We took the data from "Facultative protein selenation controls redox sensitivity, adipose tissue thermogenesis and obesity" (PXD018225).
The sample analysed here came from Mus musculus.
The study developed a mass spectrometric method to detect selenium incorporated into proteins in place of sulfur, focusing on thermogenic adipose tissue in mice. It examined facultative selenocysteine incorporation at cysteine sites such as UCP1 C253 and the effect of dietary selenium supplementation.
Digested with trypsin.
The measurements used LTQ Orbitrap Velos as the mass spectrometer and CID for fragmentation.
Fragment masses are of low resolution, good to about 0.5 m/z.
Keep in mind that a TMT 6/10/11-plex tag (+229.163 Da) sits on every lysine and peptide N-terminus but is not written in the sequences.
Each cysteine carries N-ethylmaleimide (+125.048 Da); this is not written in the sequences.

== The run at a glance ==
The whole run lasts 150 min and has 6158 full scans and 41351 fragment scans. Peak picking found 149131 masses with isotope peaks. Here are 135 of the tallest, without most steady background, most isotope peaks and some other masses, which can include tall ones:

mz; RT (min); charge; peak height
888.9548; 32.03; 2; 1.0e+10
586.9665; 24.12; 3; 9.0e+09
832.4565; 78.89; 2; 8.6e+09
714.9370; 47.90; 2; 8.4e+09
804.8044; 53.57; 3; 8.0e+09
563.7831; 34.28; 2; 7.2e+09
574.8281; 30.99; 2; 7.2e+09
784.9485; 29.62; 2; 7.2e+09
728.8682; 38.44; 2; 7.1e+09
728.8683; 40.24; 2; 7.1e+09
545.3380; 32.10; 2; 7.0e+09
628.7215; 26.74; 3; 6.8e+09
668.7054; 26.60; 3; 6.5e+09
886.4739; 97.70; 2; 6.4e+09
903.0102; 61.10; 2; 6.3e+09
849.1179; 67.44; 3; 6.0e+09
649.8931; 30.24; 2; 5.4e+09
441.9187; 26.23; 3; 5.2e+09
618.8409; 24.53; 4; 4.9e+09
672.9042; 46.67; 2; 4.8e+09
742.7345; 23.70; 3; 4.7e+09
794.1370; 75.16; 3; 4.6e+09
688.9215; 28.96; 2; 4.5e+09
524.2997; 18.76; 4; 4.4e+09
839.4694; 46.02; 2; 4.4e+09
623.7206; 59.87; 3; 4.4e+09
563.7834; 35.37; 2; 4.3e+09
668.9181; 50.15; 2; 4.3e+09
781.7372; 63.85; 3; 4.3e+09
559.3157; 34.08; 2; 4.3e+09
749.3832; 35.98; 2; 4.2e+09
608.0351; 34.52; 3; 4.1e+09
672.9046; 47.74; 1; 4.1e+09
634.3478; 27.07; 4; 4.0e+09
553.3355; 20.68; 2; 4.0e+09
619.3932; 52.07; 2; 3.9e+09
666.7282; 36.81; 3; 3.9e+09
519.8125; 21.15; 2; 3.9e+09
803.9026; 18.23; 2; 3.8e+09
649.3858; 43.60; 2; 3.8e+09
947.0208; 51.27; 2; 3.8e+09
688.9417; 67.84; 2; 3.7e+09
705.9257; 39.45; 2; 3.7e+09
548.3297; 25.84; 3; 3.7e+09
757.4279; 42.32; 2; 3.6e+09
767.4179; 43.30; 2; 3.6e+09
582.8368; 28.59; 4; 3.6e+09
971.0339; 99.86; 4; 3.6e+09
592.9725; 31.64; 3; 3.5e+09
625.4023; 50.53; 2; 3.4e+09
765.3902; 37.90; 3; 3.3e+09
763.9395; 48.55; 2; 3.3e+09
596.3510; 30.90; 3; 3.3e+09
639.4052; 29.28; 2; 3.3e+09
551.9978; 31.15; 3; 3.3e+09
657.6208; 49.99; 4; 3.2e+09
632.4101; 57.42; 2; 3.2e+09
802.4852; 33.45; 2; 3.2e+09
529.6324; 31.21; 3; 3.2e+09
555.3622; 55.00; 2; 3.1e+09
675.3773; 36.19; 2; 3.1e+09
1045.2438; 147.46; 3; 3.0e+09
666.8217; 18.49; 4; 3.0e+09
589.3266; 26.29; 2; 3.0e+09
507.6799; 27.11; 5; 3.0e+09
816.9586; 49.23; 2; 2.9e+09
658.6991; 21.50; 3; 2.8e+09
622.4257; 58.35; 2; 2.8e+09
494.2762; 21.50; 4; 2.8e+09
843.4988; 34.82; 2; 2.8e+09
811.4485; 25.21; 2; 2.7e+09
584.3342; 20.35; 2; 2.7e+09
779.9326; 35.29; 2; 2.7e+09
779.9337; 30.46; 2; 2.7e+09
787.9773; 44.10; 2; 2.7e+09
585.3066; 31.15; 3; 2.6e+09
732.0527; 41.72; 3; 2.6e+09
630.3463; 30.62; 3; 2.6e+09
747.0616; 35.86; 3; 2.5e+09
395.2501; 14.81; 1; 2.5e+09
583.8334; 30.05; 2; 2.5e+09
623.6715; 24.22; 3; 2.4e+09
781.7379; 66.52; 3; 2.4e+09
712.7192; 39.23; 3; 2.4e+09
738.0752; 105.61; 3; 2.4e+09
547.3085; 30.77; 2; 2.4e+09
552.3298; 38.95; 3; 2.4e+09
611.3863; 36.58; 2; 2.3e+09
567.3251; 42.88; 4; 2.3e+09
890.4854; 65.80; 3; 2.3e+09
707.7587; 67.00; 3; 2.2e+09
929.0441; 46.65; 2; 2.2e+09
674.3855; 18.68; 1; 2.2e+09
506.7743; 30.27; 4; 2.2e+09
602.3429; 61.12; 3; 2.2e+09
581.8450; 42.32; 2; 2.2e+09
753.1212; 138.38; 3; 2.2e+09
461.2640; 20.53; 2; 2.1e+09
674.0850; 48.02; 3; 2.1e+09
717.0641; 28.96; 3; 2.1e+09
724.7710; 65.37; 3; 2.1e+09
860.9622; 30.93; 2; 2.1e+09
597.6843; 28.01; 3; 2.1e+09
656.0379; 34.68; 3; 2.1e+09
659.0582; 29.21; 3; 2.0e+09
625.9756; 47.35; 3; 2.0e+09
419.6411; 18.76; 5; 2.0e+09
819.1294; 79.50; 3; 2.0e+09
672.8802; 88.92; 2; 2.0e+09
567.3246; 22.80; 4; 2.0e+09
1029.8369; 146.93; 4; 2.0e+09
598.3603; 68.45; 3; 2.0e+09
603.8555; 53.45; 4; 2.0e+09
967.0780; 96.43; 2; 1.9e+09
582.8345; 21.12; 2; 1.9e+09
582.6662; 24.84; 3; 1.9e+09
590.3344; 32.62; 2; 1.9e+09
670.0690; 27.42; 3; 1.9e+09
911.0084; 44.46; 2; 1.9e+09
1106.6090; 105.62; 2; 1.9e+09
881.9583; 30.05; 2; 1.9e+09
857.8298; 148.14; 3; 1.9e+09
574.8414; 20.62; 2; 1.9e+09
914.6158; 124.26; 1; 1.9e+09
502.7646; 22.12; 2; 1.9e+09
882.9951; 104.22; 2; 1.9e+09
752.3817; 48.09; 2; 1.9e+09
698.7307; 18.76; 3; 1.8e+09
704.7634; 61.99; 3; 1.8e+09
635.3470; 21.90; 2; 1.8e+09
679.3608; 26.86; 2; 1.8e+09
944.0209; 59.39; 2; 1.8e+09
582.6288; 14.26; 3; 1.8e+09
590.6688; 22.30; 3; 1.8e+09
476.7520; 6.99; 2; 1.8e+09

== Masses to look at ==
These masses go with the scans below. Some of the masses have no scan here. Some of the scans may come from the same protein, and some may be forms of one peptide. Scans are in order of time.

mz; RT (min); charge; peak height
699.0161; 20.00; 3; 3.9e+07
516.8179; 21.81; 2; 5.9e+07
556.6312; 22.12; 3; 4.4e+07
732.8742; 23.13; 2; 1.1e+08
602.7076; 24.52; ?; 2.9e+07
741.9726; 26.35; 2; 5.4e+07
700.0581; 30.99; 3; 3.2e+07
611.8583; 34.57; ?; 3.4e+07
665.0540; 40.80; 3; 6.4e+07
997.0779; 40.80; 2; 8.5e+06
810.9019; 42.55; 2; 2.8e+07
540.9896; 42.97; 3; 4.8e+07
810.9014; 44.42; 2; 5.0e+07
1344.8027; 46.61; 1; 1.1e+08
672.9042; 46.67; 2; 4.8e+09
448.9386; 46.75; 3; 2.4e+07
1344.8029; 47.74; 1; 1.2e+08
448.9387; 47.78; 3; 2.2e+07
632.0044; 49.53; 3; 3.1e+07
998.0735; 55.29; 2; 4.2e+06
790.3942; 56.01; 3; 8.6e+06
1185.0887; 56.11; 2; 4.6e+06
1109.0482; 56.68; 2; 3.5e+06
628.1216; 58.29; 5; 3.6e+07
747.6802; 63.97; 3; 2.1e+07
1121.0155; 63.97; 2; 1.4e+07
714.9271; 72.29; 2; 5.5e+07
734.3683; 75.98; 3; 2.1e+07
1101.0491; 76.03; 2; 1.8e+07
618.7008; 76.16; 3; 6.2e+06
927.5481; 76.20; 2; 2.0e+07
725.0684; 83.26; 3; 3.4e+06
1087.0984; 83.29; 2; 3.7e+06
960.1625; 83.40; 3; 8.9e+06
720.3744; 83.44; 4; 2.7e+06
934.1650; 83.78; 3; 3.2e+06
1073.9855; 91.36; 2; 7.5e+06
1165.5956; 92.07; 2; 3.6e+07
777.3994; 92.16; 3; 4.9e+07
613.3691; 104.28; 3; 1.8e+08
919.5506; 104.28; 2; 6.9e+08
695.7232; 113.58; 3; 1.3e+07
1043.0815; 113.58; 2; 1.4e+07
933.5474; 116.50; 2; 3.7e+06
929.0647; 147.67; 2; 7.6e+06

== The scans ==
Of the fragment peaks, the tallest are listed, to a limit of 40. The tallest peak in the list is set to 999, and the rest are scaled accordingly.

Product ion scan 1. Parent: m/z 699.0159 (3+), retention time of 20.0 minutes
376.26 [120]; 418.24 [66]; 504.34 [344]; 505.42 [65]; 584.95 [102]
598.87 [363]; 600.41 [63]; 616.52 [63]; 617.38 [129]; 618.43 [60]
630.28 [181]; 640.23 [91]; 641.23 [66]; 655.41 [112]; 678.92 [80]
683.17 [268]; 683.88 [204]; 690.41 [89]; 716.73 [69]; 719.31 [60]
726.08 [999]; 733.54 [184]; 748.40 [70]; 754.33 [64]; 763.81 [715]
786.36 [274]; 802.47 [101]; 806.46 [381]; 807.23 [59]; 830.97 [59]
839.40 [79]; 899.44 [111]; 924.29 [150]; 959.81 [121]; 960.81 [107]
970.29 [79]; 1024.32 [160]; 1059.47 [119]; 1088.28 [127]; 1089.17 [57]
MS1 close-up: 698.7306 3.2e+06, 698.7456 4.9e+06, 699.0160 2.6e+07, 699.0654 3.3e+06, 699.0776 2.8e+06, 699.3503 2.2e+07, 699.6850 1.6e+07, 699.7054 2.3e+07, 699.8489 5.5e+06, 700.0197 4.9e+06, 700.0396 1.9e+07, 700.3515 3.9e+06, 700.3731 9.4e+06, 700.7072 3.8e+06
Best match: VGVDSDQEHLGVPDNER, probability 0.99
Protein: Sodium/hydrogen exchanger 6 (Slc9a6, A1L3P4)
Annotation: 418.24 -> y3; 630.28 -> y5; 786.36 -> y7; 899.44 -> y8; 748.40 -> y13++; 600.41 -> b4; 802.47 -> b6; 1059.47 -> b8; 598.87 -> b9++; 655.41 -> b10++; 683.88 -> b11++; 733.54 -> b12++; 839.40 -> b14++

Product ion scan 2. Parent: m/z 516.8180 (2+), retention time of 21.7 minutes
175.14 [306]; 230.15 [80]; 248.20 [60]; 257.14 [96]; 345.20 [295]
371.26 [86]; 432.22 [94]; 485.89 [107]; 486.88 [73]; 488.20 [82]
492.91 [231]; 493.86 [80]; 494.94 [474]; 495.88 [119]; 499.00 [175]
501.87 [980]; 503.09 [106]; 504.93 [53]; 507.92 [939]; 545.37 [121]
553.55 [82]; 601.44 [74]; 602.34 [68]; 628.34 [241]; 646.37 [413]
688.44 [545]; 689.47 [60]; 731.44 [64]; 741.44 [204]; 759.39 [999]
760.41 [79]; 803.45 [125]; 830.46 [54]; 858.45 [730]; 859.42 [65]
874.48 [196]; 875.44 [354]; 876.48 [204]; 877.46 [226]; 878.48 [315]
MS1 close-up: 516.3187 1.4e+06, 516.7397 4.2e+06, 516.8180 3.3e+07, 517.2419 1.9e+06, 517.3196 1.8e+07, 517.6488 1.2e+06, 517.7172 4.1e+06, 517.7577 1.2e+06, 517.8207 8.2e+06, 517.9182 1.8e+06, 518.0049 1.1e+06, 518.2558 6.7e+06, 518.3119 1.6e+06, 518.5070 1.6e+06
Best match: DSLTLVR, probability 0.99
Protein: Tissue factor (F3, P20352)
Annotation: 175.14 -> y1; 488.20 -> y4; 601.44 -> y5; 688.44 -> y6; 345.20 -> b1; 432.22 -> b2; 545.37 -> b3; 646.37 -> b4; 759.39 -> b5; 858.45 -> b6; 257.14 -> y2-NH3; 628.34 -> b4-H2O; 741.44 -> b5-H2O; 731.44 -> a5; 830.46 -> a6; 507.92 -> precursor-H2O++; 689.47 -> y6 isotope; 760.41 -> b5 isotope; 859.42 -> b6 isotope

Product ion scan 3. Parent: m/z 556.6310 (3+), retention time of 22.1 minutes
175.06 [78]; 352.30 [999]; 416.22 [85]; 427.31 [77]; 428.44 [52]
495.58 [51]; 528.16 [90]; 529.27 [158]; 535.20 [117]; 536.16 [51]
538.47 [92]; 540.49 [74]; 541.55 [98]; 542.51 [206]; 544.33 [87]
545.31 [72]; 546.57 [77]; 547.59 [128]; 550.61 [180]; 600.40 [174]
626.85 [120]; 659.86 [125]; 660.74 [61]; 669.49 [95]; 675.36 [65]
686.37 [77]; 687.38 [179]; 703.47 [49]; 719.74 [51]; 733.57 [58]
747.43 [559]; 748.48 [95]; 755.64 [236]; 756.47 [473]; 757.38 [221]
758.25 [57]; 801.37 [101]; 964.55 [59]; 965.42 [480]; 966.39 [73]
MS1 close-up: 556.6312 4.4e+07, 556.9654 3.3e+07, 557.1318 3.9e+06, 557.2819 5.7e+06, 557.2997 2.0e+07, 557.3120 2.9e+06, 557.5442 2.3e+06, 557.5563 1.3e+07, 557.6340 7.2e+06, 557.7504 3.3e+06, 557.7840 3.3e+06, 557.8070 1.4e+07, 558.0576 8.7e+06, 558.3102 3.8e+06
Best match: GELASYDMQLRR, probability 0.99
Protein: Isocitrate dehydrogenase [NAD] subunit, mitochondrial (Idh3b, Q91VA7)
Annotation: 175.06 -> y1; 703.47 -> y5; 352.30 -> y5++; 535.20 -> y8++; 626.85 -> y10++; 416.22 -> b2; 529.27 -> b3; 600.40 -> b4; 687.38 -> b5; 965.42 -> b7; 669.49 -> b10++; 747.43 -> b11++; 427.31 -> y3-NH3; 686.37 -> y5-NH3; 801.37 -> y6-NH3; 550.61 -> precursor-H2O+++; 966.39 -> b7 isotope

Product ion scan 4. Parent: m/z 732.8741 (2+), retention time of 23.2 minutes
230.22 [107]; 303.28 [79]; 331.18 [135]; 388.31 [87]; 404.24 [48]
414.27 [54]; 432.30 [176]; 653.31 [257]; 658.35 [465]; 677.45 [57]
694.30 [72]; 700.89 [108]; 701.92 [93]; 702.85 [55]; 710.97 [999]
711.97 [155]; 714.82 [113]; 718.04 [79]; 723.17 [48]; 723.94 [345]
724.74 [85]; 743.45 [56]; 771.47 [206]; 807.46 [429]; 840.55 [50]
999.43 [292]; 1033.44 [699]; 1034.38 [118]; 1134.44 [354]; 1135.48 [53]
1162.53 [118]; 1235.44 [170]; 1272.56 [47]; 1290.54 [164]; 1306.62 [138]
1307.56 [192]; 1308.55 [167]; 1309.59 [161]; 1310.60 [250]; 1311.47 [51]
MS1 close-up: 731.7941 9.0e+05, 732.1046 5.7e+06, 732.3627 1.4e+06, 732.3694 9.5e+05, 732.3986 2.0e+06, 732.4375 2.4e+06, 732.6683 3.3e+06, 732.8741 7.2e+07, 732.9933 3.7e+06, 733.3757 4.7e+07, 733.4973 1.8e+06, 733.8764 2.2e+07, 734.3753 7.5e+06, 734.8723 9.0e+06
Best match: TTPEICYQR, probability 0.99
Protein: Thymidine kinase 2, mitochondrial (Tk2, Q9R088)
Annotation: 694.30 -> y4; 807.46 -> y5; 1033.44 -> y7; 1134.44 -> y8; 331.18 -> b1; 432.30 -> b2; 658.35 -> b4; 771.47 -> b5; 999.43 -> b6; 1162.53 -> b7; 1290.54 -> b8; 414.27 -> b2-H2O; 1272.56 -> b8-H2O; 404.24 -> a2; 743.45 -> a5; 723.94 -> precursor-H2O++; 1034.38 -> y7 isotope; 1135.48 -> y8 isotope

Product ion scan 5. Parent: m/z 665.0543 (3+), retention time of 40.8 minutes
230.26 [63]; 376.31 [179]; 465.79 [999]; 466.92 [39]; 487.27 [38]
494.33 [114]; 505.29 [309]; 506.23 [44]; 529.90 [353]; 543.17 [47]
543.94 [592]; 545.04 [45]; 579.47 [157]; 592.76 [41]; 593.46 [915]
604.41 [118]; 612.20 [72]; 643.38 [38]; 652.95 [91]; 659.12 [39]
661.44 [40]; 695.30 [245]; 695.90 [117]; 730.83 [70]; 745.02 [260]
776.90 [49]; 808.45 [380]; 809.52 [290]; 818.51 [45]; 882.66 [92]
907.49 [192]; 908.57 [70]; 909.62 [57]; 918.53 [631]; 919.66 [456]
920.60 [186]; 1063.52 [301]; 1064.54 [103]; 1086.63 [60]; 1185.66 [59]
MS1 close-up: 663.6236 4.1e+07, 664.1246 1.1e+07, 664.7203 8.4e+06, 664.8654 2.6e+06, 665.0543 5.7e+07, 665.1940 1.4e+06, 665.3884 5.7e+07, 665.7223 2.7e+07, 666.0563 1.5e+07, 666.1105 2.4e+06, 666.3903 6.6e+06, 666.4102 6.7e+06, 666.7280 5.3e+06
Best match: CKDGVVFGVEK, probability 0.99
Protein: Proteasome subunit alpha type-3 (Psma3, O70435)
Annotation: 376.31 -> y1; 505.29 -> y2; 604.41 -> y3; 661.44 -> y4; 808.45 -> y5; 907.49 -> y6; 1063.52 -> y8; 465.79 -> b3++; 494.33 -> b4++; 1086.63 -> b5; 543.94 -> b5++; 1185.66 -> b6; 593.46 -> b6++; 695.30 -> b8++; 745.02 -> b9++; 487.27 -> y2-H2O; 643.38 -> y4-H2O; 659.12 -> precursor-H2O+++; 506.23 -> y2 isotope; 908.57 -> y6 isotope; 1064.54 -> y8 isotope

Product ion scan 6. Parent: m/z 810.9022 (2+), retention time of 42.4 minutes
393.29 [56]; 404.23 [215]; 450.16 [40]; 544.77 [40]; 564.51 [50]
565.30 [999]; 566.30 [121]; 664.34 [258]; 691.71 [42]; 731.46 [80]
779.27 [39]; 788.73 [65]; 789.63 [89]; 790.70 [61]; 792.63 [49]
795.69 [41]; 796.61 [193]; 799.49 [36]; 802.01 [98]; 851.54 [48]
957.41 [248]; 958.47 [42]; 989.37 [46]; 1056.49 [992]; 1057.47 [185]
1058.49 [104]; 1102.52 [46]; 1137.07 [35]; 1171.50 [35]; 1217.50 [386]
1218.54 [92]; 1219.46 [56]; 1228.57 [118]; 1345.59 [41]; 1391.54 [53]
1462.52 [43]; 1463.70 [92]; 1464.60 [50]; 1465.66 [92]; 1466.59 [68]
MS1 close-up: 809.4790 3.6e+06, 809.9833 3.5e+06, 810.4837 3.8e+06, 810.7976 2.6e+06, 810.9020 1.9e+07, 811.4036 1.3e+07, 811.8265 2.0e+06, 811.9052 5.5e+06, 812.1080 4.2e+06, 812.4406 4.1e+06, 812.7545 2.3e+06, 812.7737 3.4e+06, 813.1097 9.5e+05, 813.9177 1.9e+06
Best match: YGDVPCLDQTR, probability 0.99
Protein: Tyrosine-protein phosphatase non-receptor type 9 (Ptpn9, O35239)
Annotation: 404.23 -> y3; 957.41 -> y7; 1056.49 -> y8; 1171.50 -> y9; 1228.57 -> y10; 393.29 -> b1; 450.16 -> b2; 565.30 -> b3; 664.34 -> b4; 989.37 -> b6; 1102.52 -> b7; 1217.50 -> b8; 1345.59 -> b9; 802.01 -> precursor-H2O++; 566.30 -> b3 isotope; 958.47 -> y7 isotope; 1057.47 -> y8 isotope; 1218.54 -> b8 isotope

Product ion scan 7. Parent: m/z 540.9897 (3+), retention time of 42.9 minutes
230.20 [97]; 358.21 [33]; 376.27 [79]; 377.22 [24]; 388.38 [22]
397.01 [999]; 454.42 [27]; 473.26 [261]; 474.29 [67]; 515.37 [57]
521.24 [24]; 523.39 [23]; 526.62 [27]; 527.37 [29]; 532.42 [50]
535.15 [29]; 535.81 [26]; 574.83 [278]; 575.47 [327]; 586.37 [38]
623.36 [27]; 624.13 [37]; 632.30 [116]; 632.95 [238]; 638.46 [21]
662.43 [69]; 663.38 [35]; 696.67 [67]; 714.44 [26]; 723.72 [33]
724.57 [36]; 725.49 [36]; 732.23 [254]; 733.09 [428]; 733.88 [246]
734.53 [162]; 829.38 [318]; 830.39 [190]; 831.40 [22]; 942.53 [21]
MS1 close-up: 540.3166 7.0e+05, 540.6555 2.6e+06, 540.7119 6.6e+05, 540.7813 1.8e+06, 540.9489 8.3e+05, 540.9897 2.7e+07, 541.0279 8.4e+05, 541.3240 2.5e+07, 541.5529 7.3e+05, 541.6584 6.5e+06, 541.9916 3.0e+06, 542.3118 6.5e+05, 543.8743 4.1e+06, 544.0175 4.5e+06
Best match: QDLQDLFRK, probability 0.99
Protein: Carnitine O-palmitoyltransferase 1, muscle isoform (Cpt1b, Q924X2)
Annotation: 376.27 -> y1; 532.42 -> y2; 397.01 -> y4++; 454.42 -> y5++; 574.83 -> y7++; 632.30 -> y8++; 358.21 -> b1; 473.26 -> b2; 586.37 -> b3; 714.44 -> b4; 829.38 -> b5; 942.53 -> b6; 515.37 -> y2-NH3; 662.43 -> y3-NH3; 377.22 -> y1 isotope; 474.29 -> b2 isotope; 663.38 -> y3-NH3 isotope; 830.39 -> b5 isotope

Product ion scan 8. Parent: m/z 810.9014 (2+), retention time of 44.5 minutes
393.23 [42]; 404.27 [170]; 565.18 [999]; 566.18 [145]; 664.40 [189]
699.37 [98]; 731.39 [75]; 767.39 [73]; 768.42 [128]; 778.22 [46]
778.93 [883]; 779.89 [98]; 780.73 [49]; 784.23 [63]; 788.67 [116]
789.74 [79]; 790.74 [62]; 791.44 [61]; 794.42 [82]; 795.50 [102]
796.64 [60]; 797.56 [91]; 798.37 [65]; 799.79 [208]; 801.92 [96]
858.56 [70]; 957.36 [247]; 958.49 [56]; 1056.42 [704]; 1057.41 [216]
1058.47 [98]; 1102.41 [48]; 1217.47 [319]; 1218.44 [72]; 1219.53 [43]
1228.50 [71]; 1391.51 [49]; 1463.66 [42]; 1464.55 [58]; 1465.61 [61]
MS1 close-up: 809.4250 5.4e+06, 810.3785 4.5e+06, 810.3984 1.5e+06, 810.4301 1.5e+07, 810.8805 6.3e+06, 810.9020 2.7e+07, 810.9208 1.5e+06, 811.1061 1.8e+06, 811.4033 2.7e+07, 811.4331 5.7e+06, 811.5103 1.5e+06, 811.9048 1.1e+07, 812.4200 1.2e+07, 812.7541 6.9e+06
Same precursor as scan 6, but 2 min later. The peaks in common include scan 6's b3, b4, b7, b8, y3, y7, y8 and y10.
Best match: YGDVPCLDQTR, probability 0.99
Protein: Tyrosine-protein phosphatase non-receptor type 9 (Ptpn9, O35239)
Annotation: 404.27 -> y3; 957.36 -> y7; 1056.42 -> y8; 1228.50 -> y10; 393.23 -> b1; 565.18 -> b3; 664.40 -> b4; 1102.41 -> b7; 1217.47 -> b8; 801.92 -> precursor-H2O++; 566.18 -> b3 isotope; 958.49 -> y7 isotope; 1057.41 -> y8 isotope; 1218.44 -> b8 isotope

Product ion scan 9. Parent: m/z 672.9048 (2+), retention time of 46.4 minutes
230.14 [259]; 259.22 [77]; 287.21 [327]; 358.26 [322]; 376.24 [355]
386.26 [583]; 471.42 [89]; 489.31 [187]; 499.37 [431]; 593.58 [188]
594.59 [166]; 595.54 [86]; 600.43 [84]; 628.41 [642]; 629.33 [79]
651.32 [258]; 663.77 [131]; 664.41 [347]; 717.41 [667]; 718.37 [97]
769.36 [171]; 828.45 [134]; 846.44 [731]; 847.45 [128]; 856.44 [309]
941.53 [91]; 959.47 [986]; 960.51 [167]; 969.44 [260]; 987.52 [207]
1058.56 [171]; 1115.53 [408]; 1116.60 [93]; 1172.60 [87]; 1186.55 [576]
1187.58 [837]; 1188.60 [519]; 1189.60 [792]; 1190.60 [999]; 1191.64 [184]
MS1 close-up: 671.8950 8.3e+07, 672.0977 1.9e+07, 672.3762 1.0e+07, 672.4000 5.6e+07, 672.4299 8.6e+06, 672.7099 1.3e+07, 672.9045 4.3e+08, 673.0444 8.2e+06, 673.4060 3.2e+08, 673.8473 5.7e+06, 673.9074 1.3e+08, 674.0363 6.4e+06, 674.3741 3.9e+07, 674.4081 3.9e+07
Best match: GVIECLK, probability 0.99
Protein: Isocitrate dehydrogenase [NAD] subunit, mitochondrial (Idh3b, Q91VA7)
Annotation: 376.24 -> y1; 489.31 -> y2; 717.41 -> y3; 846.44 -> y4; 959.47 -> y5; 1058.56 -> y6; 287.21 -> b1; 386.26 -> b2; 499.37 -> b3; 628.41 -> b4; 856.44 -> b5; 969.44 -> b6; 259.22 -> a1; 358.26 -> a2; 600.43 -> a4; 828.45 -> y4-H2O or a5; 941.53 -> y5-H2O or a6; 663.77 -> precursor-H2O++; 629.33 -> b4 isotope; 718.37 -> y3 isotope; 847.45 -> y4 isotope; 960.51 -> y5 isotope

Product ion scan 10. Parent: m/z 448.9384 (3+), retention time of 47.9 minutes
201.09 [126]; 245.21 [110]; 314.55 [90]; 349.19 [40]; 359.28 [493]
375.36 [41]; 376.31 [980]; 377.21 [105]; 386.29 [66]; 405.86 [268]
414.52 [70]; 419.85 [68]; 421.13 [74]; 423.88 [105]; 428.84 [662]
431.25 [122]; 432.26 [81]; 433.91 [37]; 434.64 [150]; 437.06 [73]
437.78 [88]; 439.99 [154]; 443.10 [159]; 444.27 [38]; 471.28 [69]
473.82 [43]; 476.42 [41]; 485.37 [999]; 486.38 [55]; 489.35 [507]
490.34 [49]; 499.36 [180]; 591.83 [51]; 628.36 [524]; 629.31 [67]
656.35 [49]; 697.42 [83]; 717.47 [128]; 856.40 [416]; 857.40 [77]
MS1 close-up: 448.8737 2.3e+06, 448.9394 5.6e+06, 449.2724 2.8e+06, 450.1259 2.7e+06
The same neutral mass as scan 9, in a different charge state, but 2 min later. Shared peaks include scan 9's b2, b3, b4, b5, y1, y2 and y3.
Best match: GVIECLK, probability 0.99
Protein: Isocitrate dehydrogenase [NAD] subunit, mitochondrial (Idh3b, Q91VA7)
Annotation: 376.31 -> y1; 489.35 -> y2; 245.21 -> y2++; 717.47 -> y3; 423.88 -> y4++; 386.29 -> b2; 499.36 -> b3; 628.36 -> b4; 314.55 -> b4++; 856.40 -> b5; 428.84 -> b5++; 485.37 -> b6++; 419.85 -> b5-H2O++; 476.42 -> b6-H2O++; 359.28 -> y3++ or y1-NH3; 443.10 -> precursor-H2O+++; 377.21 -> y1 isotope; 490.34 -> y2 isotope; 629.31 -> b4 isotope; 857.40 -> b5 isotope

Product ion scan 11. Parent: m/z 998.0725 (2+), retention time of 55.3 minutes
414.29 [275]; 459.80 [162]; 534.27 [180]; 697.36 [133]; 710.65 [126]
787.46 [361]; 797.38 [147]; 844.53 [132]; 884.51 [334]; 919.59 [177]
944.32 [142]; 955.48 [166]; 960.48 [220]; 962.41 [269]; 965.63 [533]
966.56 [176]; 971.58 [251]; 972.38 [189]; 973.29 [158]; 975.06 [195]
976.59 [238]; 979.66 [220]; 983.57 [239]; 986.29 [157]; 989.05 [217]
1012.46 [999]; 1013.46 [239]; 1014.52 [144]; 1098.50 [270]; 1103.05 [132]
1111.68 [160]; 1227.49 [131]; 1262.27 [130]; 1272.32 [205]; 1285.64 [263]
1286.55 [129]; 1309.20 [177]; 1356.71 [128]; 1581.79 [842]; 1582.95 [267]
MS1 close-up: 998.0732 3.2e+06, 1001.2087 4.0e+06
Best match: ALPQASSVPAFYSAK, probability 0.99
Protein: Beta-galactosidase-1-like protein (Glb1l, Q8VC60)
Annotation: 534.27 -> y3; 697.36 -> y4; 844.53 -> y5; 1012.46 -> y7; 1111.68 -> y8; 1285.64 -> y10; 1356.71 -> y11; 1581.79 -> y13; 414.29 -> b2; 797.38 -> b6; 884.51 -> b7; 983.57 -> b8; 965.63 -> b8-H2O; 955.48 -> a8; 989.05 -> precursor-H2O++; 966.56 -> b8-H2O isotope; 1013.46 -> y7 isotope; 1286.55 -> y10 isotope; 1582.95 -> y13 isotope

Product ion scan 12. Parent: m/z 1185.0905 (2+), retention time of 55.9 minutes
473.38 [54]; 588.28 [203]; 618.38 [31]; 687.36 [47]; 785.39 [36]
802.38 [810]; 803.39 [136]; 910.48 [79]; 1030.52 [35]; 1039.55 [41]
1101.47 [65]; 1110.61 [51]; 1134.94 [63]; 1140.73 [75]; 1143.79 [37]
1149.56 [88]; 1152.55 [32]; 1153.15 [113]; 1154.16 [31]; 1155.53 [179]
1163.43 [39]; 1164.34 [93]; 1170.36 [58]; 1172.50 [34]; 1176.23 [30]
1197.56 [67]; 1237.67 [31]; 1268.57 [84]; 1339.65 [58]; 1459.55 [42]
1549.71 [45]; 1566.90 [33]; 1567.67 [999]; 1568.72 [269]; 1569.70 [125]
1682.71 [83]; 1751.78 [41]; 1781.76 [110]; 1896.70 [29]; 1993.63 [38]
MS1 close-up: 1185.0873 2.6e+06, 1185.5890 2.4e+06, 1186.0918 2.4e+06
Best match: NEDVDPMAASAEYELEK, probability 0.99
Protein: Neurabin-2 (Ppp1r9b, Q6R891)
Annotation: 618.38 -> y3; 910.48 -> y5; 1039.55 -> y6; 1110.61 -> y7; 1197.56 -> y8; 1268.57 -> y9; 1339.65 -> y10; 1567.67 -> y12; 1682.71 -> y13; 1781.76 -> y14; 1896.70 -> y15; 473.38 -> b2; 588.28 -> b3; 687.36 -> b4; 802.38 -> b5; 1030.52 -> b7; 1101.47 -> b8; 1172.50 -> b9; 1459.55 -> b12; 1751.78 -> b14; 1993.63 -> b16; 1549.71 -> y12-H2O; 785.39 -> b5-NH3; 1155.53 -> b9-NH3; 1176.23 -> precursor-H2O++; 803.39 -> b5 isotope; 1568.72 -> y12 isotope

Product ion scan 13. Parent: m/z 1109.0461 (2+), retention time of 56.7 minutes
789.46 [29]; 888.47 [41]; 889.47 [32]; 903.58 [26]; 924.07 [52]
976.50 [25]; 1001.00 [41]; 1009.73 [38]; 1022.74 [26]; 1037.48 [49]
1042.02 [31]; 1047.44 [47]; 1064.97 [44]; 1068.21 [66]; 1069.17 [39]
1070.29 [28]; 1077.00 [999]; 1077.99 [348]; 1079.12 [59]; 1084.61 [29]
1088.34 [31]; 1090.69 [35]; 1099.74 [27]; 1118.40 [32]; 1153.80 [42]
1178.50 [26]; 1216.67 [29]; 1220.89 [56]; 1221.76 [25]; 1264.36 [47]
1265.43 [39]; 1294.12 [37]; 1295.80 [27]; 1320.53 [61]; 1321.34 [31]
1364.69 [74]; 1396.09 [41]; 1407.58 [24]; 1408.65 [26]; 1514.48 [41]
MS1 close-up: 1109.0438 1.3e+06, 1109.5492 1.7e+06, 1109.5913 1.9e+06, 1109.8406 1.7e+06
Best match: SCTNESAAFVQAM(ox)MK, probability 0.50 / SCTNESAAFVQAMM(ox)K, probability 0.40
Protein: Carnitine O-palmitoyltransferase 1, muscle isoform (Cpt1b, Q924X2)
Annotation under the best match: 976.50 -> b6; 1047.44 -> b7; 1118.40 -> b8; 1364.69 -> b10

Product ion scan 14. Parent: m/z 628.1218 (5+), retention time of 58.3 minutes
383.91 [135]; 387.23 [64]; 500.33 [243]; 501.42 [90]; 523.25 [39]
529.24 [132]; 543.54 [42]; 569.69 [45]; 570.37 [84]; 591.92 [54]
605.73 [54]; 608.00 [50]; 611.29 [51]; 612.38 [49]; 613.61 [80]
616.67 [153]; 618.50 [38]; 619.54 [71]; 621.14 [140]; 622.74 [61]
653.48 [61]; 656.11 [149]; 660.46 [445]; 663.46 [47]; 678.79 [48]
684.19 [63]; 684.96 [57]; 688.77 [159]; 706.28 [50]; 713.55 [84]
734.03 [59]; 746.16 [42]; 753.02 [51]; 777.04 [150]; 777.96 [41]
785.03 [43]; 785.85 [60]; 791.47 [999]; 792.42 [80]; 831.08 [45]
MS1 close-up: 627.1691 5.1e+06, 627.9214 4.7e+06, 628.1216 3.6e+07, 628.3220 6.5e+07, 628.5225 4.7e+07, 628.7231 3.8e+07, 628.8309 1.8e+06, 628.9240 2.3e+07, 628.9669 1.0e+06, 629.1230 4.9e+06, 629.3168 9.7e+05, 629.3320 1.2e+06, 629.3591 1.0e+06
Best match: RFMGNSSEDALDRELTFGDHELVIR, probability 0.90
Protein: Sodium/hydrogen exchanger 6 (Slc9a6, A1L3P4)
Annotation: 387.23 -> y3; 500.33 -> y4; 383.91 -> y6++; 529.24 -> y13+++; 777.04 -> b12++; 613.61 -> b14+++; 791.47 -> b19+++; 501.42 -> y4 isotope

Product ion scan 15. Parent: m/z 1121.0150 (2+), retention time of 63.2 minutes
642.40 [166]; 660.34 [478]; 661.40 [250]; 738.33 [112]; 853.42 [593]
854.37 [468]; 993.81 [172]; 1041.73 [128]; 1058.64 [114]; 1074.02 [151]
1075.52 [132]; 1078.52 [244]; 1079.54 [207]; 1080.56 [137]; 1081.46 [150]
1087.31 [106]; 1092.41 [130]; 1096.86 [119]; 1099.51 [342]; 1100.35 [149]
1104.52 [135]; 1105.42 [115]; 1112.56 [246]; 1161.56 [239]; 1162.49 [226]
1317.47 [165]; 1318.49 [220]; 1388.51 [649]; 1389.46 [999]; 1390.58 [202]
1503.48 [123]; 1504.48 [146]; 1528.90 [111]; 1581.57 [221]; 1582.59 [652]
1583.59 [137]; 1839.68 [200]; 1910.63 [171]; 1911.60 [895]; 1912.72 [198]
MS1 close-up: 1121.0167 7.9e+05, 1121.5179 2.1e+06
Best match: TPYFDAGVSCADQEMPR, probability 0.90
Protein: Nectin-2 (Nectin2, P32507)
Annotation: 660.34 -> y5; 1161.56 -> y9; 1317.47 -> y11; 1388.51 -> y12; 1503.48 -> y13; 1910.63 -> y16; 738.33 -> b4; 853.42 -> b5; 1581.57 -> b12; 661.40 -> y5 isotope

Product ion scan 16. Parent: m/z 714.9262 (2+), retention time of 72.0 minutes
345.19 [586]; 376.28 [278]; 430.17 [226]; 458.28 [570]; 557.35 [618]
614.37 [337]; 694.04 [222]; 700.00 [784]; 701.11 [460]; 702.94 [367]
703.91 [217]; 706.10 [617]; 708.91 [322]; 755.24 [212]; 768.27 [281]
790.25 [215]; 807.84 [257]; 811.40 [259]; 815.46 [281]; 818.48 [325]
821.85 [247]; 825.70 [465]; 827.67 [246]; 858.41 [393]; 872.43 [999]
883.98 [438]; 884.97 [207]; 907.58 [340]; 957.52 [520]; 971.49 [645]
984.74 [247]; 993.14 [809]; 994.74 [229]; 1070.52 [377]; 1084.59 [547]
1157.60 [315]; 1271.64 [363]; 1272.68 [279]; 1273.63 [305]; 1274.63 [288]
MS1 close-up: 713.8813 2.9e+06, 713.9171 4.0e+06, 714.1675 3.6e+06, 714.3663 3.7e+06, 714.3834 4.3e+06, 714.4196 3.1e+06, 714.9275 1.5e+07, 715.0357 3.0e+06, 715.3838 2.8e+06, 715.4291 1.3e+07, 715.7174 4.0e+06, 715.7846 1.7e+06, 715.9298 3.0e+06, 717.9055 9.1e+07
Best match: DLVGPFVLSPR, probability 0.99
Protein: NAD-dependent protein deacetylase sirtuin-3 (Sirt3, Q8R104)
Annotation: 815.46 -> y7; 872.43 -> y8; 971.49 -> y9; 1084.59 -> y10; 345.19 -> b1; 458.28 -> b2; 557.35 -> b3; 614.37 -> b4; 858.41 -> b6; 957.52 -> b7; 1070.52 -> b8; 1157.60 -> b9; 430.17 -> a2; 706.10 -> precursor-H2O++

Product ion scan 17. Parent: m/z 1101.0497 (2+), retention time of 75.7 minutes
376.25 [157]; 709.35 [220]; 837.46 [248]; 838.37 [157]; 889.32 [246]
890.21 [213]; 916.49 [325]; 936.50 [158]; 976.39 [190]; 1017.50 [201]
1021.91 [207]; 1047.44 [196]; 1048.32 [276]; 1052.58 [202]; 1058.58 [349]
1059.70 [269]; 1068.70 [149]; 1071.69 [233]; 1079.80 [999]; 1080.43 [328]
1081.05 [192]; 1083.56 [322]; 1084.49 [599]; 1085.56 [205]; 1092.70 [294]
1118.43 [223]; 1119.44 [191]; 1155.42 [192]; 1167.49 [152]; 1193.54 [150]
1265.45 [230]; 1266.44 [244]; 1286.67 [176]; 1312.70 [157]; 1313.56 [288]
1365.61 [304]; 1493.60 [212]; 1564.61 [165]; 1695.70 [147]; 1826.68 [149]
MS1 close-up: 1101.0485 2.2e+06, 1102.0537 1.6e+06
Best match: SCTNESAAFVQAMMK, probability 0.99
Protein: Carnitine O-palmitoyltransferase 1, muscle isoform (Cpt1b, Q924X2)
Annotation: 376.25 -> y1; 709.35 -> y4; 837.46 -> y5; 936.50 -> y6; 1083.56 -> y7; 1312.70 -> y10; 889.32 -> b5; 976.39 -> b6; 1047.44 -> b7; 1118.43 -> b8; 1265.45 -> b9; 838.37 -> y5 isotope; 1119.44 -> b8 isotope

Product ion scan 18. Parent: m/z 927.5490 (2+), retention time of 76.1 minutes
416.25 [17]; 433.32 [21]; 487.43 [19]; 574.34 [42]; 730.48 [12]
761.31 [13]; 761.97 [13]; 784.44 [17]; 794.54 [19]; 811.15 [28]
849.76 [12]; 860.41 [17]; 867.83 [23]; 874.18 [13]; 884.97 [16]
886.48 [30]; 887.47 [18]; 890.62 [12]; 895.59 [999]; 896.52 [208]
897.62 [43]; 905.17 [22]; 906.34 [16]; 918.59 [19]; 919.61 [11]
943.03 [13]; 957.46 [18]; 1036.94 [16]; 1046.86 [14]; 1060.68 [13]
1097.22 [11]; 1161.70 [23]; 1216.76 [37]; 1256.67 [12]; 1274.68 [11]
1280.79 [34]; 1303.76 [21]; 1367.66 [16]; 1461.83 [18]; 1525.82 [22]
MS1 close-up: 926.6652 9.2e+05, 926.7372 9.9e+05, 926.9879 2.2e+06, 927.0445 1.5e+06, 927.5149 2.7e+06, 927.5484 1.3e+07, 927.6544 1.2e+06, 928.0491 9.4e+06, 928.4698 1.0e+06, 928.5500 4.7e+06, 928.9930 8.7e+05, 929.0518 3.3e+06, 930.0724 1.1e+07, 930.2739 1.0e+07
Best match: VSASPLLYTLM(ox)GK, probability 0.90
Protein: Transferrin receptor protein 1 (Tfrc, Q62351)
Annotation: 433.32 -> y2; 1280.79 -> y9; 1525.82 -> y12; 574.34 -> b4; 784.44 -> b6; 1060.68 -> b8; 1161.70 -> b9

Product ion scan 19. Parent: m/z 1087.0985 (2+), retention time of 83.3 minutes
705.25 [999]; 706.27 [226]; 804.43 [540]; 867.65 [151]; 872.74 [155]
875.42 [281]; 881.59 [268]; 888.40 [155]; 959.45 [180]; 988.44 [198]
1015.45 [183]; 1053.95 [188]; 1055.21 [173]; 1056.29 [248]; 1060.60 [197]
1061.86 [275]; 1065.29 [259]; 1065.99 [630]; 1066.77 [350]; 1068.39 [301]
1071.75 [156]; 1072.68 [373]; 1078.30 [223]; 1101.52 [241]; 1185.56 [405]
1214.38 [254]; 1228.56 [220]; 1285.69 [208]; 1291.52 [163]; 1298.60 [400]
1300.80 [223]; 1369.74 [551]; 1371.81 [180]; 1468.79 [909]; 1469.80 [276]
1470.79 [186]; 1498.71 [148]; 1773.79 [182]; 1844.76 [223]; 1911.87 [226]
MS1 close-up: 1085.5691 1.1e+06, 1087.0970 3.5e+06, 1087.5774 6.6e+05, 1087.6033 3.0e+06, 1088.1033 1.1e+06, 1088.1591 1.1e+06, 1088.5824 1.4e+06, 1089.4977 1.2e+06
Best match: VAGPNGYAILLAVPGSSDSR, probability 0.99
Protein: RNA-binding protein 15 (Rbm15, Q0VBL3)
Annotation: 705.25 -> y7; 804.43 -> y8; 875.42 -> y9; 988.44 -> y10; 1101.52 -> y11; 1214.38 -> y12; 1285.69 -> y13; 1773.79 -> y18; 1844.76 -> y19; 888.40 -> b7; 959.45 -> b8; 1072.68 -> b9; 1185.56 -> b10; 1298.60 -> b11; 1369.74 -> b12; 1468.79 -> b13; 1911.87 -> b18; 1078.30 -> precursor-H2O++; 706.27 -> y7 isotope; 1469.80 -> b13 isotope

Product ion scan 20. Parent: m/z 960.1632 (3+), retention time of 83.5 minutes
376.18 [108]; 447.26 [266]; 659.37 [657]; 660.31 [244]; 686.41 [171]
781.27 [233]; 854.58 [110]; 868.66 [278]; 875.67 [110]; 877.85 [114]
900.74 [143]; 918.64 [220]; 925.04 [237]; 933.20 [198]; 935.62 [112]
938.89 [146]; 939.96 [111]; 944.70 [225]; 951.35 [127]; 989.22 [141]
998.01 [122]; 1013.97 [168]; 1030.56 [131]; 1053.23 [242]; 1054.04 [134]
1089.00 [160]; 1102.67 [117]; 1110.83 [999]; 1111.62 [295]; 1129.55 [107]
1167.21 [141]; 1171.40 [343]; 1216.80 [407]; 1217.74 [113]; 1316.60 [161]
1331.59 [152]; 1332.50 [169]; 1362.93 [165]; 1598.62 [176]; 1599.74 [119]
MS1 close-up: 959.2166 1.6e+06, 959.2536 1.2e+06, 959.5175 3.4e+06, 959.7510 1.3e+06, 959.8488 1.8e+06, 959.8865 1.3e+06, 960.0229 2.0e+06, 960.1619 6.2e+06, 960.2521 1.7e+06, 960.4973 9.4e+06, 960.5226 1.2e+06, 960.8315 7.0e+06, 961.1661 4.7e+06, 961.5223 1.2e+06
Best match: ICDQISDAVLDAHLQQDPDAK, probability 0.99
Protein: S-adenosylmethionine synthase isoform type-2 (Mat2a, Q3THS6)
Annotation: 376.18 -> y1; 447.26 -> y2; 659.37 -> y4; 1030.56 -> y7; 875.67 -> y14++; 933.20 -> y15++; 686.41 -> b3; 1129.55 -> b7; 1598.62 -> b12; 868.66 -> b13++; 925.04 -> b14++; 989.22 -> b15++; 1053.23 -> b16++; 1110.83 -> b17++; 1216.80 -> b19++; 660.31 -> y4 isotope; 1599.74 -> b12 isotope

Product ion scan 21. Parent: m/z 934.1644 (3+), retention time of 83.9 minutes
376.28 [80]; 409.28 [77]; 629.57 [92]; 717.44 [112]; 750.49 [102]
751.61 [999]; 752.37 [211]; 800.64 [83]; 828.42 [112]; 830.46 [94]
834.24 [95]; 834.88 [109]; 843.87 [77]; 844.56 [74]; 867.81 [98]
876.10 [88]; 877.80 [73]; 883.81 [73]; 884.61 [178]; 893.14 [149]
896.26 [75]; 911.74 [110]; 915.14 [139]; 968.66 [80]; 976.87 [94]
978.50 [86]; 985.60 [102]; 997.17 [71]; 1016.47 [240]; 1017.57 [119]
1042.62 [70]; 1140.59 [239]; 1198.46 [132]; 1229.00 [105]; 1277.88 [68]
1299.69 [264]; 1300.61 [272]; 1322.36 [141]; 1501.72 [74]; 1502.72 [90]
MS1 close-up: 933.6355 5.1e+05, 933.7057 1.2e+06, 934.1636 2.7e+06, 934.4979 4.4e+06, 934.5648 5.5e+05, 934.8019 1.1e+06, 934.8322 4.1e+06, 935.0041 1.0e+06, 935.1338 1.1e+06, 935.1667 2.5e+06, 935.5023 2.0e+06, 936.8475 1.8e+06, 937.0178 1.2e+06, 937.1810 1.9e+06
Best match: DKPEEEAEDPSVWLCLK, probability 0.99
Protein: Ubiquitin carboxyl-terminal hydrolase 16 (Usp16, Q99LG0)
Annotation: 376.28 -> y1; 717.44 -> y3; 830.46 -> y4; 1016.47 -> y5; 1299.69 -> y8; 1229.00 -> y16++; 629.57 -> b7++; 1501.72 -> b9; 751.61 -> b9++; 843.87 -> b11++; 893.14 -> b12++; 1042.62 -> b14++; 883.81 -> b12-H2O++; 976.87 -> b13-H2O++; 834.88 -> b11-NH3++ or b11-H2O++; 1017.57 -> y5 isotope; 1300.61 -> y8 isotope

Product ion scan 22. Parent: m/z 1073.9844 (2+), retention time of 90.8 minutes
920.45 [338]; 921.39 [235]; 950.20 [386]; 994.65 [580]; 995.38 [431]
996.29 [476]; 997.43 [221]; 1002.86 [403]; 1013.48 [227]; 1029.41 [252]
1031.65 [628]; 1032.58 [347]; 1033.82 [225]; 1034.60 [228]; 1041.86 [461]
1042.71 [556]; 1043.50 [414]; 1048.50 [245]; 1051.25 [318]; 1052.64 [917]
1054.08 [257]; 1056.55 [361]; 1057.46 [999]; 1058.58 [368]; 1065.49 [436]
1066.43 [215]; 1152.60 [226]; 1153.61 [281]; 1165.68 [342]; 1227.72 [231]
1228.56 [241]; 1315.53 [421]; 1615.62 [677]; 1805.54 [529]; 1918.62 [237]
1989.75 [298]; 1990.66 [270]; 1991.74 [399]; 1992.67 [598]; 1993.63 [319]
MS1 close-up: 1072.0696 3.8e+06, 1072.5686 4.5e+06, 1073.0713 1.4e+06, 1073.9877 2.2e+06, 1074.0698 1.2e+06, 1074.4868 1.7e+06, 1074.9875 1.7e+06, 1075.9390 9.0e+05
Best match: LCCSCISWNPSSSR, probability 0.60
Protein: Nucleoporin SEH1 (Seh1l, Q8R2U0), if the peptide is right
Annotation: 920.45 -> y8; 1227.72 -> b6; 921.39 -> y8 isotope

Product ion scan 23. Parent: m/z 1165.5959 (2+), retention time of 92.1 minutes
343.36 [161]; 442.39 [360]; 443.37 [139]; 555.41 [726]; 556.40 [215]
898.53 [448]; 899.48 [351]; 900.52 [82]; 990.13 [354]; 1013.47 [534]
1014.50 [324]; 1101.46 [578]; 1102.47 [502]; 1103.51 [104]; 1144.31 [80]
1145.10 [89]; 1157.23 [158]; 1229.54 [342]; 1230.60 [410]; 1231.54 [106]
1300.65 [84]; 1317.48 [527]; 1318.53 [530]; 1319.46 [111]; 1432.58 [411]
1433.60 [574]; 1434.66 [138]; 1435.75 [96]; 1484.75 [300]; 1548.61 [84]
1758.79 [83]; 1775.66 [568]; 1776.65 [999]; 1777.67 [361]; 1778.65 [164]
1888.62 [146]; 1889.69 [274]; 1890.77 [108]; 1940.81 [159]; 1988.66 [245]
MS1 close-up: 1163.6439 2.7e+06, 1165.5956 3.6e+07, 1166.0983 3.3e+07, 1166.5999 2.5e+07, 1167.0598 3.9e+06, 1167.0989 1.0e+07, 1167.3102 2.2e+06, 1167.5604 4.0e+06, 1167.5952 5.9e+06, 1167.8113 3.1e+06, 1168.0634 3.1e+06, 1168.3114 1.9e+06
Best match: LVLPMDDSEPALNSLDDTR, probability 0.90
Protein: Sodium/hydrogen exchanger 6 (Slc9a6, A1L3P4)
Annotation: 1101.46 -> y10; 1230.60 -> y11; 1317.48 -> y12; 1432.58 -> y13; 1775.66 -> y16; 1888.62 -> y17; 343.36 -> b1; 442.39 -> b2; 555.41 -> b3; 898.53 -> b6; 1013.47 -> b7; 1229.54 -> b9; 1300.65 -> y12-NH3; 1758.79 -> y16-NH3; 443.37 -> b2 isotope; 556.40 -> b3 isotope; 1014.50 -> b7 isotope; 1102.47 -> y10 isotope; 1231.54 -> y11 isotope; 1318.53 -> y12 isotope

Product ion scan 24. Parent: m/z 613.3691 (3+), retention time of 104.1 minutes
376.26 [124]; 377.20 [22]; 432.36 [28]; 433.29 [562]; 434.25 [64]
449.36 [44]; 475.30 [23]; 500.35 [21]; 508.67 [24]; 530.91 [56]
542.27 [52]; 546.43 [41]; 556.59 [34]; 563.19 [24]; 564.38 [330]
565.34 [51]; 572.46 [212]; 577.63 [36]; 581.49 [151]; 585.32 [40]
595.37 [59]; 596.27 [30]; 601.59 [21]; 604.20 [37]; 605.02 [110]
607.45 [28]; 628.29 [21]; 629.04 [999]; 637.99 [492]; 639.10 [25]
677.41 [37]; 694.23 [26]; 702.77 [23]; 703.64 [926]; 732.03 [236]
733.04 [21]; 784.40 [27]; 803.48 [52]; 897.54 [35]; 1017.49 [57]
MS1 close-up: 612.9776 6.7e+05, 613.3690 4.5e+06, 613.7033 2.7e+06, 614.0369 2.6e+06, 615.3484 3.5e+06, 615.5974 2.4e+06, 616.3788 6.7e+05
Best match: VSASPLLYTLMGK, probability 0.99
Protein: Transferrin receptor protein 1 (Tfrc, Q62351)
Annotation: 376.26 -> y1; 433.29 -> y2; 564.38 -> y3; 677.41 -> y4; 784.40 -> b6; 897.54 -> b7; 449.36 -> b7++; 530.91 -> b8++; 581.49 -> b9++; 637.99 -> b10++; 703.64 -> b11++; 732.03 -> b12++; 572.46 -> b9-H2O++; 629.04 -> b10-H2O++; 377.20 -> y1 isotope; 434.25 -> y2 isotope; 565.34 -> y3 isotope

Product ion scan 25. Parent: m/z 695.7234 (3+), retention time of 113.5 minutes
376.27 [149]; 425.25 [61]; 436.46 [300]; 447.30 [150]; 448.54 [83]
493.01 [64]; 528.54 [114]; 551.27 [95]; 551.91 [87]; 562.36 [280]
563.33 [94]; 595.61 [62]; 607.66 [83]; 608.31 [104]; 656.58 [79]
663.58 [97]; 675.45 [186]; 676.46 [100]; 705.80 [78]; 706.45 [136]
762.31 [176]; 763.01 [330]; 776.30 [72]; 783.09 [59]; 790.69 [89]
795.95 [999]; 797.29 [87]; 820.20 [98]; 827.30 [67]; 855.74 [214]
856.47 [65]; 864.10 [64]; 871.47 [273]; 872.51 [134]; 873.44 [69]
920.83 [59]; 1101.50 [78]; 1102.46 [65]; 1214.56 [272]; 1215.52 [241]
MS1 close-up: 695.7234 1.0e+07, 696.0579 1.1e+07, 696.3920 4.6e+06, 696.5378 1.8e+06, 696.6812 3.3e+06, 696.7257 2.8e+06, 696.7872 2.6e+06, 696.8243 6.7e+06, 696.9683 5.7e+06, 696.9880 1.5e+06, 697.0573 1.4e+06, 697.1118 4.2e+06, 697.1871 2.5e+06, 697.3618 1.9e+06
Best match: NTLEWCLPVIDAK, probability 0.99
Protein: Coatomer subunit delta (Arcn1, Q5XJY5)
Annotation: 376.27 -> y1; 447.30 -> y2; 562.36 -> y3; 675.45 -> y4; 436.46 -> y6++; 493.01 -> y7++; 1101.50 -> b6; 551.27 -> b6++; 1214.56 -> b7; 607.66 -> b7++; 656.58 -> b8++; 705.80 -> b9++; 762.31 -> b10++; 820.20 -> b11++; 855.74 -> b12++; 856.47 -> b5-NH3; 871.47 -> y6 or y12++; 563.33 -> y3 isotope; 676.46 -> y4 isotope; 1102.46 -> b6 isotope; 1215.52 -> b7 isotope

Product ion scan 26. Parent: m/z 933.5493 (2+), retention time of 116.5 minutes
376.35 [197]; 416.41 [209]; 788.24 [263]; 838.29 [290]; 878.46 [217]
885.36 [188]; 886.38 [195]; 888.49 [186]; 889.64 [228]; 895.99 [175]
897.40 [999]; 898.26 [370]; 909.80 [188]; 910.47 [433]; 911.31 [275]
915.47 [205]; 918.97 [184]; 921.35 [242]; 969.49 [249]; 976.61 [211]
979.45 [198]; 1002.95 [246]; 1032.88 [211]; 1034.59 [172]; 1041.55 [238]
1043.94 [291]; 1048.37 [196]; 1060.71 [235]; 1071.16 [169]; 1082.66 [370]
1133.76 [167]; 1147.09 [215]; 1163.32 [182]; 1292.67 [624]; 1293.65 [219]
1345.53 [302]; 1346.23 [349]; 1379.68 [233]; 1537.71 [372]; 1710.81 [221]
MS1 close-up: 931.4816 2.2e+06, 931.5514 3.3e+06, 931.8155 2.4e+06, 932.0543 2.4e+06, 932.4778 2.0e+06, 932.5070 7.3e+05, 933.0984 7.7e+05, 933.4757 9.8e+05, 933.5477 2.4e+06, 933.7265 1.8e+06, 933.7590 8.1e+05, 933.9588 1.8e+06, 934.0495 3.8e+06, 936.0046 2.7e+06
Compared with scan 18, the neutral mass is about 12.00 Da heavier. The peaks in common include that scan's b8. Moved by the same mass: scan 18's y9 to 1292.67, y12 to 1537.71.
Best match: VSASPLLYT(fo)LMGK, probability 0.80
Protein: Transferrin receptor protein 1 (Tfrc, Q62351), if the peptide is right
Annotation: 376.35 -> y1; 969.49 -> y6; 1082.66 -> y7; 1292.67 -> y9; 1379.68 -> y10; 1537.71 -> y12; 416.41 -> b2; 897.40 -> b7; 1060.71 -> b8; 788.24 -> y5-H2O; 898.26 -> b7 isotope; 1293.65 -> y9 isotope

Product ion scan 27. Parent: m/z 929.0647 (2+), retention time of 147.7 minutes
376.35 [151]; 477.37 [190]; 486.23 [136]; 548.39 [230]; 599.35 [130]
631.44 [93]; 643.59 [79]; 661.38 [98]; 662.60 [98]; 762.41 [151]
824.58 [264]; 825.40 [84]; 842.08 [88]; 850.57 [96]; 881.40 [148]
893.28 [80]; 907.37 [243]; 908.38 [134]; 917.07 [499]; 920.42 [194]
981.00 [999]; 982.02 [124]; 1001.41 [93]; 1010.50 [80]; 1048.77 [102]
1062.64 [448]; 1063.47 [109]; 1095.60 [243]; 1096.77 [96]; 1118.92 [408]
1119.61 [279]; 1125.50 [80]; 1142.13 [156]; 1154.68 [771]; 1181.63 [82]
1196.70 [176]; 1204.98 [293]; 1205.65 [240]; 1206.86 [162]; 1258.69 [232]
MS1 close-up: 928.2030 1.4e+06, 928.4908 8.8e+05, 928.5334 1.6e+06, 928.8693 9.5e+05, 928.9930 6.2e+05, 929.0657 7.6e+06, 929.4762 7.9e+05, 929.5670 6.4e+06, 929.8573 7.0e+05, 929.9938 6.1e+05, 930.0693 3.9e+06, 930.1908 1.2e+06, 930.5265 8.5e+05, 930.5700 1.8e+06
Best match: AANIYPLSLLLNLGR, probability 0.60
Protein: Sodium/hydrogen exchanger 6 (Slc9a6, A1L3P4), if the peptide is right
Annotation: 1095.60 -> y10; 548.39 -> y10++; 1258.69 -> y11; 486.23 -> b3; 599.35 -> b4; 762.41 -> b5; 643.59 -> b10++; 1154.68 -> b9-H2O; 1096.77 -> y10 isotope

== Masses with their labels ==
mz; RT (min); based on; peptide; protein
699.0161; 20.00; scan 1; VGVDSDQEHLGVPDNER; Slc9a6
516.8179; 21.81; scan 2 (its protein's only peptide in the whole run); DSLTLVR; F3 (rests on one peptide)
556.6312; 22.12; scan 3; GELASYDMQLRR; Idh3b
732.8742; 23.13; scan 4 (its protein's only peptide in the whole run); TTPEICYQR; Tk2 (rests on one peptide)
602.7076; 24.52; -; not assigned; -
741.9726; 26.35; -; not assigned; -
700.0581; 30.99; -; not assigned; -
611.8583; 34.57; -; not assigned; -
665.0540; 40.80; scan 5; CKDGVVFGVEK; Psma3
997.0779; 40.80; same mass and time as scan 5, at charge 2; CKDGVVFGVEK; Psma3
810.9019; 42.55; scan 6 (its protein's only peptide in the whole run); YGDVPCLDQTR; Ptpn9 (rests on one peptide)
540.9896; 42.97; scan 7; QDLQDLFRK; Cpt1b
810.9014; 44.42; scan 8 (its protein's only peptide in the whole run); YGDVPCLDQTR; Ptpn9 (rests on one peptide)
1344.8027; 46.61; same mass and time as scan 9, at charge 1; GVIECLK; Idh3b
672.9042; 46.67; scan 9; GVIECLK; Idh3b
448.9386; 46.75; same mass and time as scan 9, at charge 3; GVIECLK; Idh3b
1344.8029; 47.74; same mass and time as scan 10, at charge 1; GVIECLK; Idh3b
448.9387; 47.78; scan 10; GVIECLK; Idh3b
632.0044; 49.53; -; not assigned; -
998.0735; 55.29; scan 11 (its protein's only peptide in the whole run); ALPQASSVPAFYSAK; Glb1l (rests on one peptide)
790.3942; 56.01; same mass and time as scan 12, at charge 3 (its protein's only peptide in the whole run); NEDVDPMAASAEYELEK; Ppp1r9b (rests on one peptide)
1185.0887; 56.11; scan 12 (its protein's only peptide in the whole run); NEDVDPMAASAEYELEK; Ppp1r9b (rests on one peptide)
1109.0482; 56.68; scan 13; SCTNESAAFVQAM(ox)MK (site uncertain); Cpt1b
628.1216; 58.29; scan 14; RFMGNSSEDALDRELTFGDHELVIR; Slc9a6
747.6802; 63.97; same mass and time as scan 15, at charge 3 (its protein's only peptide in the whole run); TPYFDAGVSCADQEMPR; Nectin2 (rests on one peptide)
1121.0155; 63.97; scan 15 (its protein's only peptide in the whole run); TPYFDAGVSCADQEMPR; Nectin2 (rests on one peptide)
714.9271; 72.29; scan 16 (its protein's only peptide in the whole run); DLVGPFVLSPR; Sirt3 (rests on one peptide)
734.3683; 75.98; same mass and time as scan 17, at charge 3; SCTNESAAFVQAMMK; Cpt1b
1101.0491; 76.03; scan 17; SCTNESAAFVQAMMK; Cpt1b
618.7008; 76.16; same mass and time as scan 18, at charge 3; VSASPLLYTLM(ox)GK; Tfrc
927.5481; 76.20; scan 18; VSASPLLYTLM(ox)GK; Tfrc
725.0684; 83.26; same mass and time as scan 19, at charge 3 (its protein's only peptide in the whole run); VAGPNGYAILLAVPGSSDSR; Rbm15 (rests on one peptide)
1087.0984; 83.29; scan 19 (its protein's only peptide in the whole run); VAGPNGYAILLAVPGSSDSR; Rbm15 (rests on one peptide)
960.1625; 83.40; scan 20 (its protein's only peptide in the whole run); ICDQISDAVLDAHLQQDPDAK; Mat2a (rests on one peptide)
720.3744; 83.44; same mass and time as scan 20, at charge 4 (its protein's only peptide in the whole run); ICDQISDAVLDAHLQQDPDAK; Mat2a (rests on one peptide)
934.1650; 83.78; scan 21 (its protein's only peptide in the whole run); DKPEEEAEDPSVWLCLK; Usp16 (rests on one peptide)
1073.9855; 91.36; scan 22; LCCSCISWNPSSSR (uncertain); Seh1l, if the peptide is right
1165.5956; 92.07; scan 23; LVLPMDDSEPALNSLDDTR; Slc9a6
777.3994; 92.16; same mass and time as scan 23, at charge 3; LVLPMDDSEPALNSLDDTR; Slc9a6
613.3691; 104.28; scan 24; VSASPLLYTLMGK; Tfrc
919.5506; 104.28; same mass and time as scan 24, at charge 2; VSASPLLYTLMGK; Tfrc
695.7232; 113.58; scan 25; NTLEWCLPVIDAK; Arcn1
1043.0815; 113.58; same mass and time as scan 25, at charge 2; NTLEWCLPVIDAK; Arcn1
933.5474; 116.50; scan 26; VSASPLLYT(fo)LMGK (uncertain); Tfrc, if the peptide is right
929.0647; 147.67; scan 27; AANIYPLSLLLNLGR (uncertain); Slc9a6, if the peptide is right

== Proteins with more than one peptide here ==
- Scans 1, 14 and 23: 3 peptides of Sodium/hydrogen exchanger 6 (Slc9a6, A1L3P4). These scans cover residues 541-557, 652-676 and 680-698 of its 702 residues. Scan 27 may belong here too.
- Scans 3, 9 and 10: 2 peptides of Isocitrate dehydrogenase [NAD] subunit, mitochondrial (Idh3b, Q91VA7). These scans cover residues 122-133 and 180-186 of its 384 residues.
- Scans 7, 13 and 17: 2 peptides of Carnitine O-palmitoyltransferase 1, muscle isoform (Cpt1b, Q924X2). These scans cover residues 607-621 and 627-635 of its 772 residues.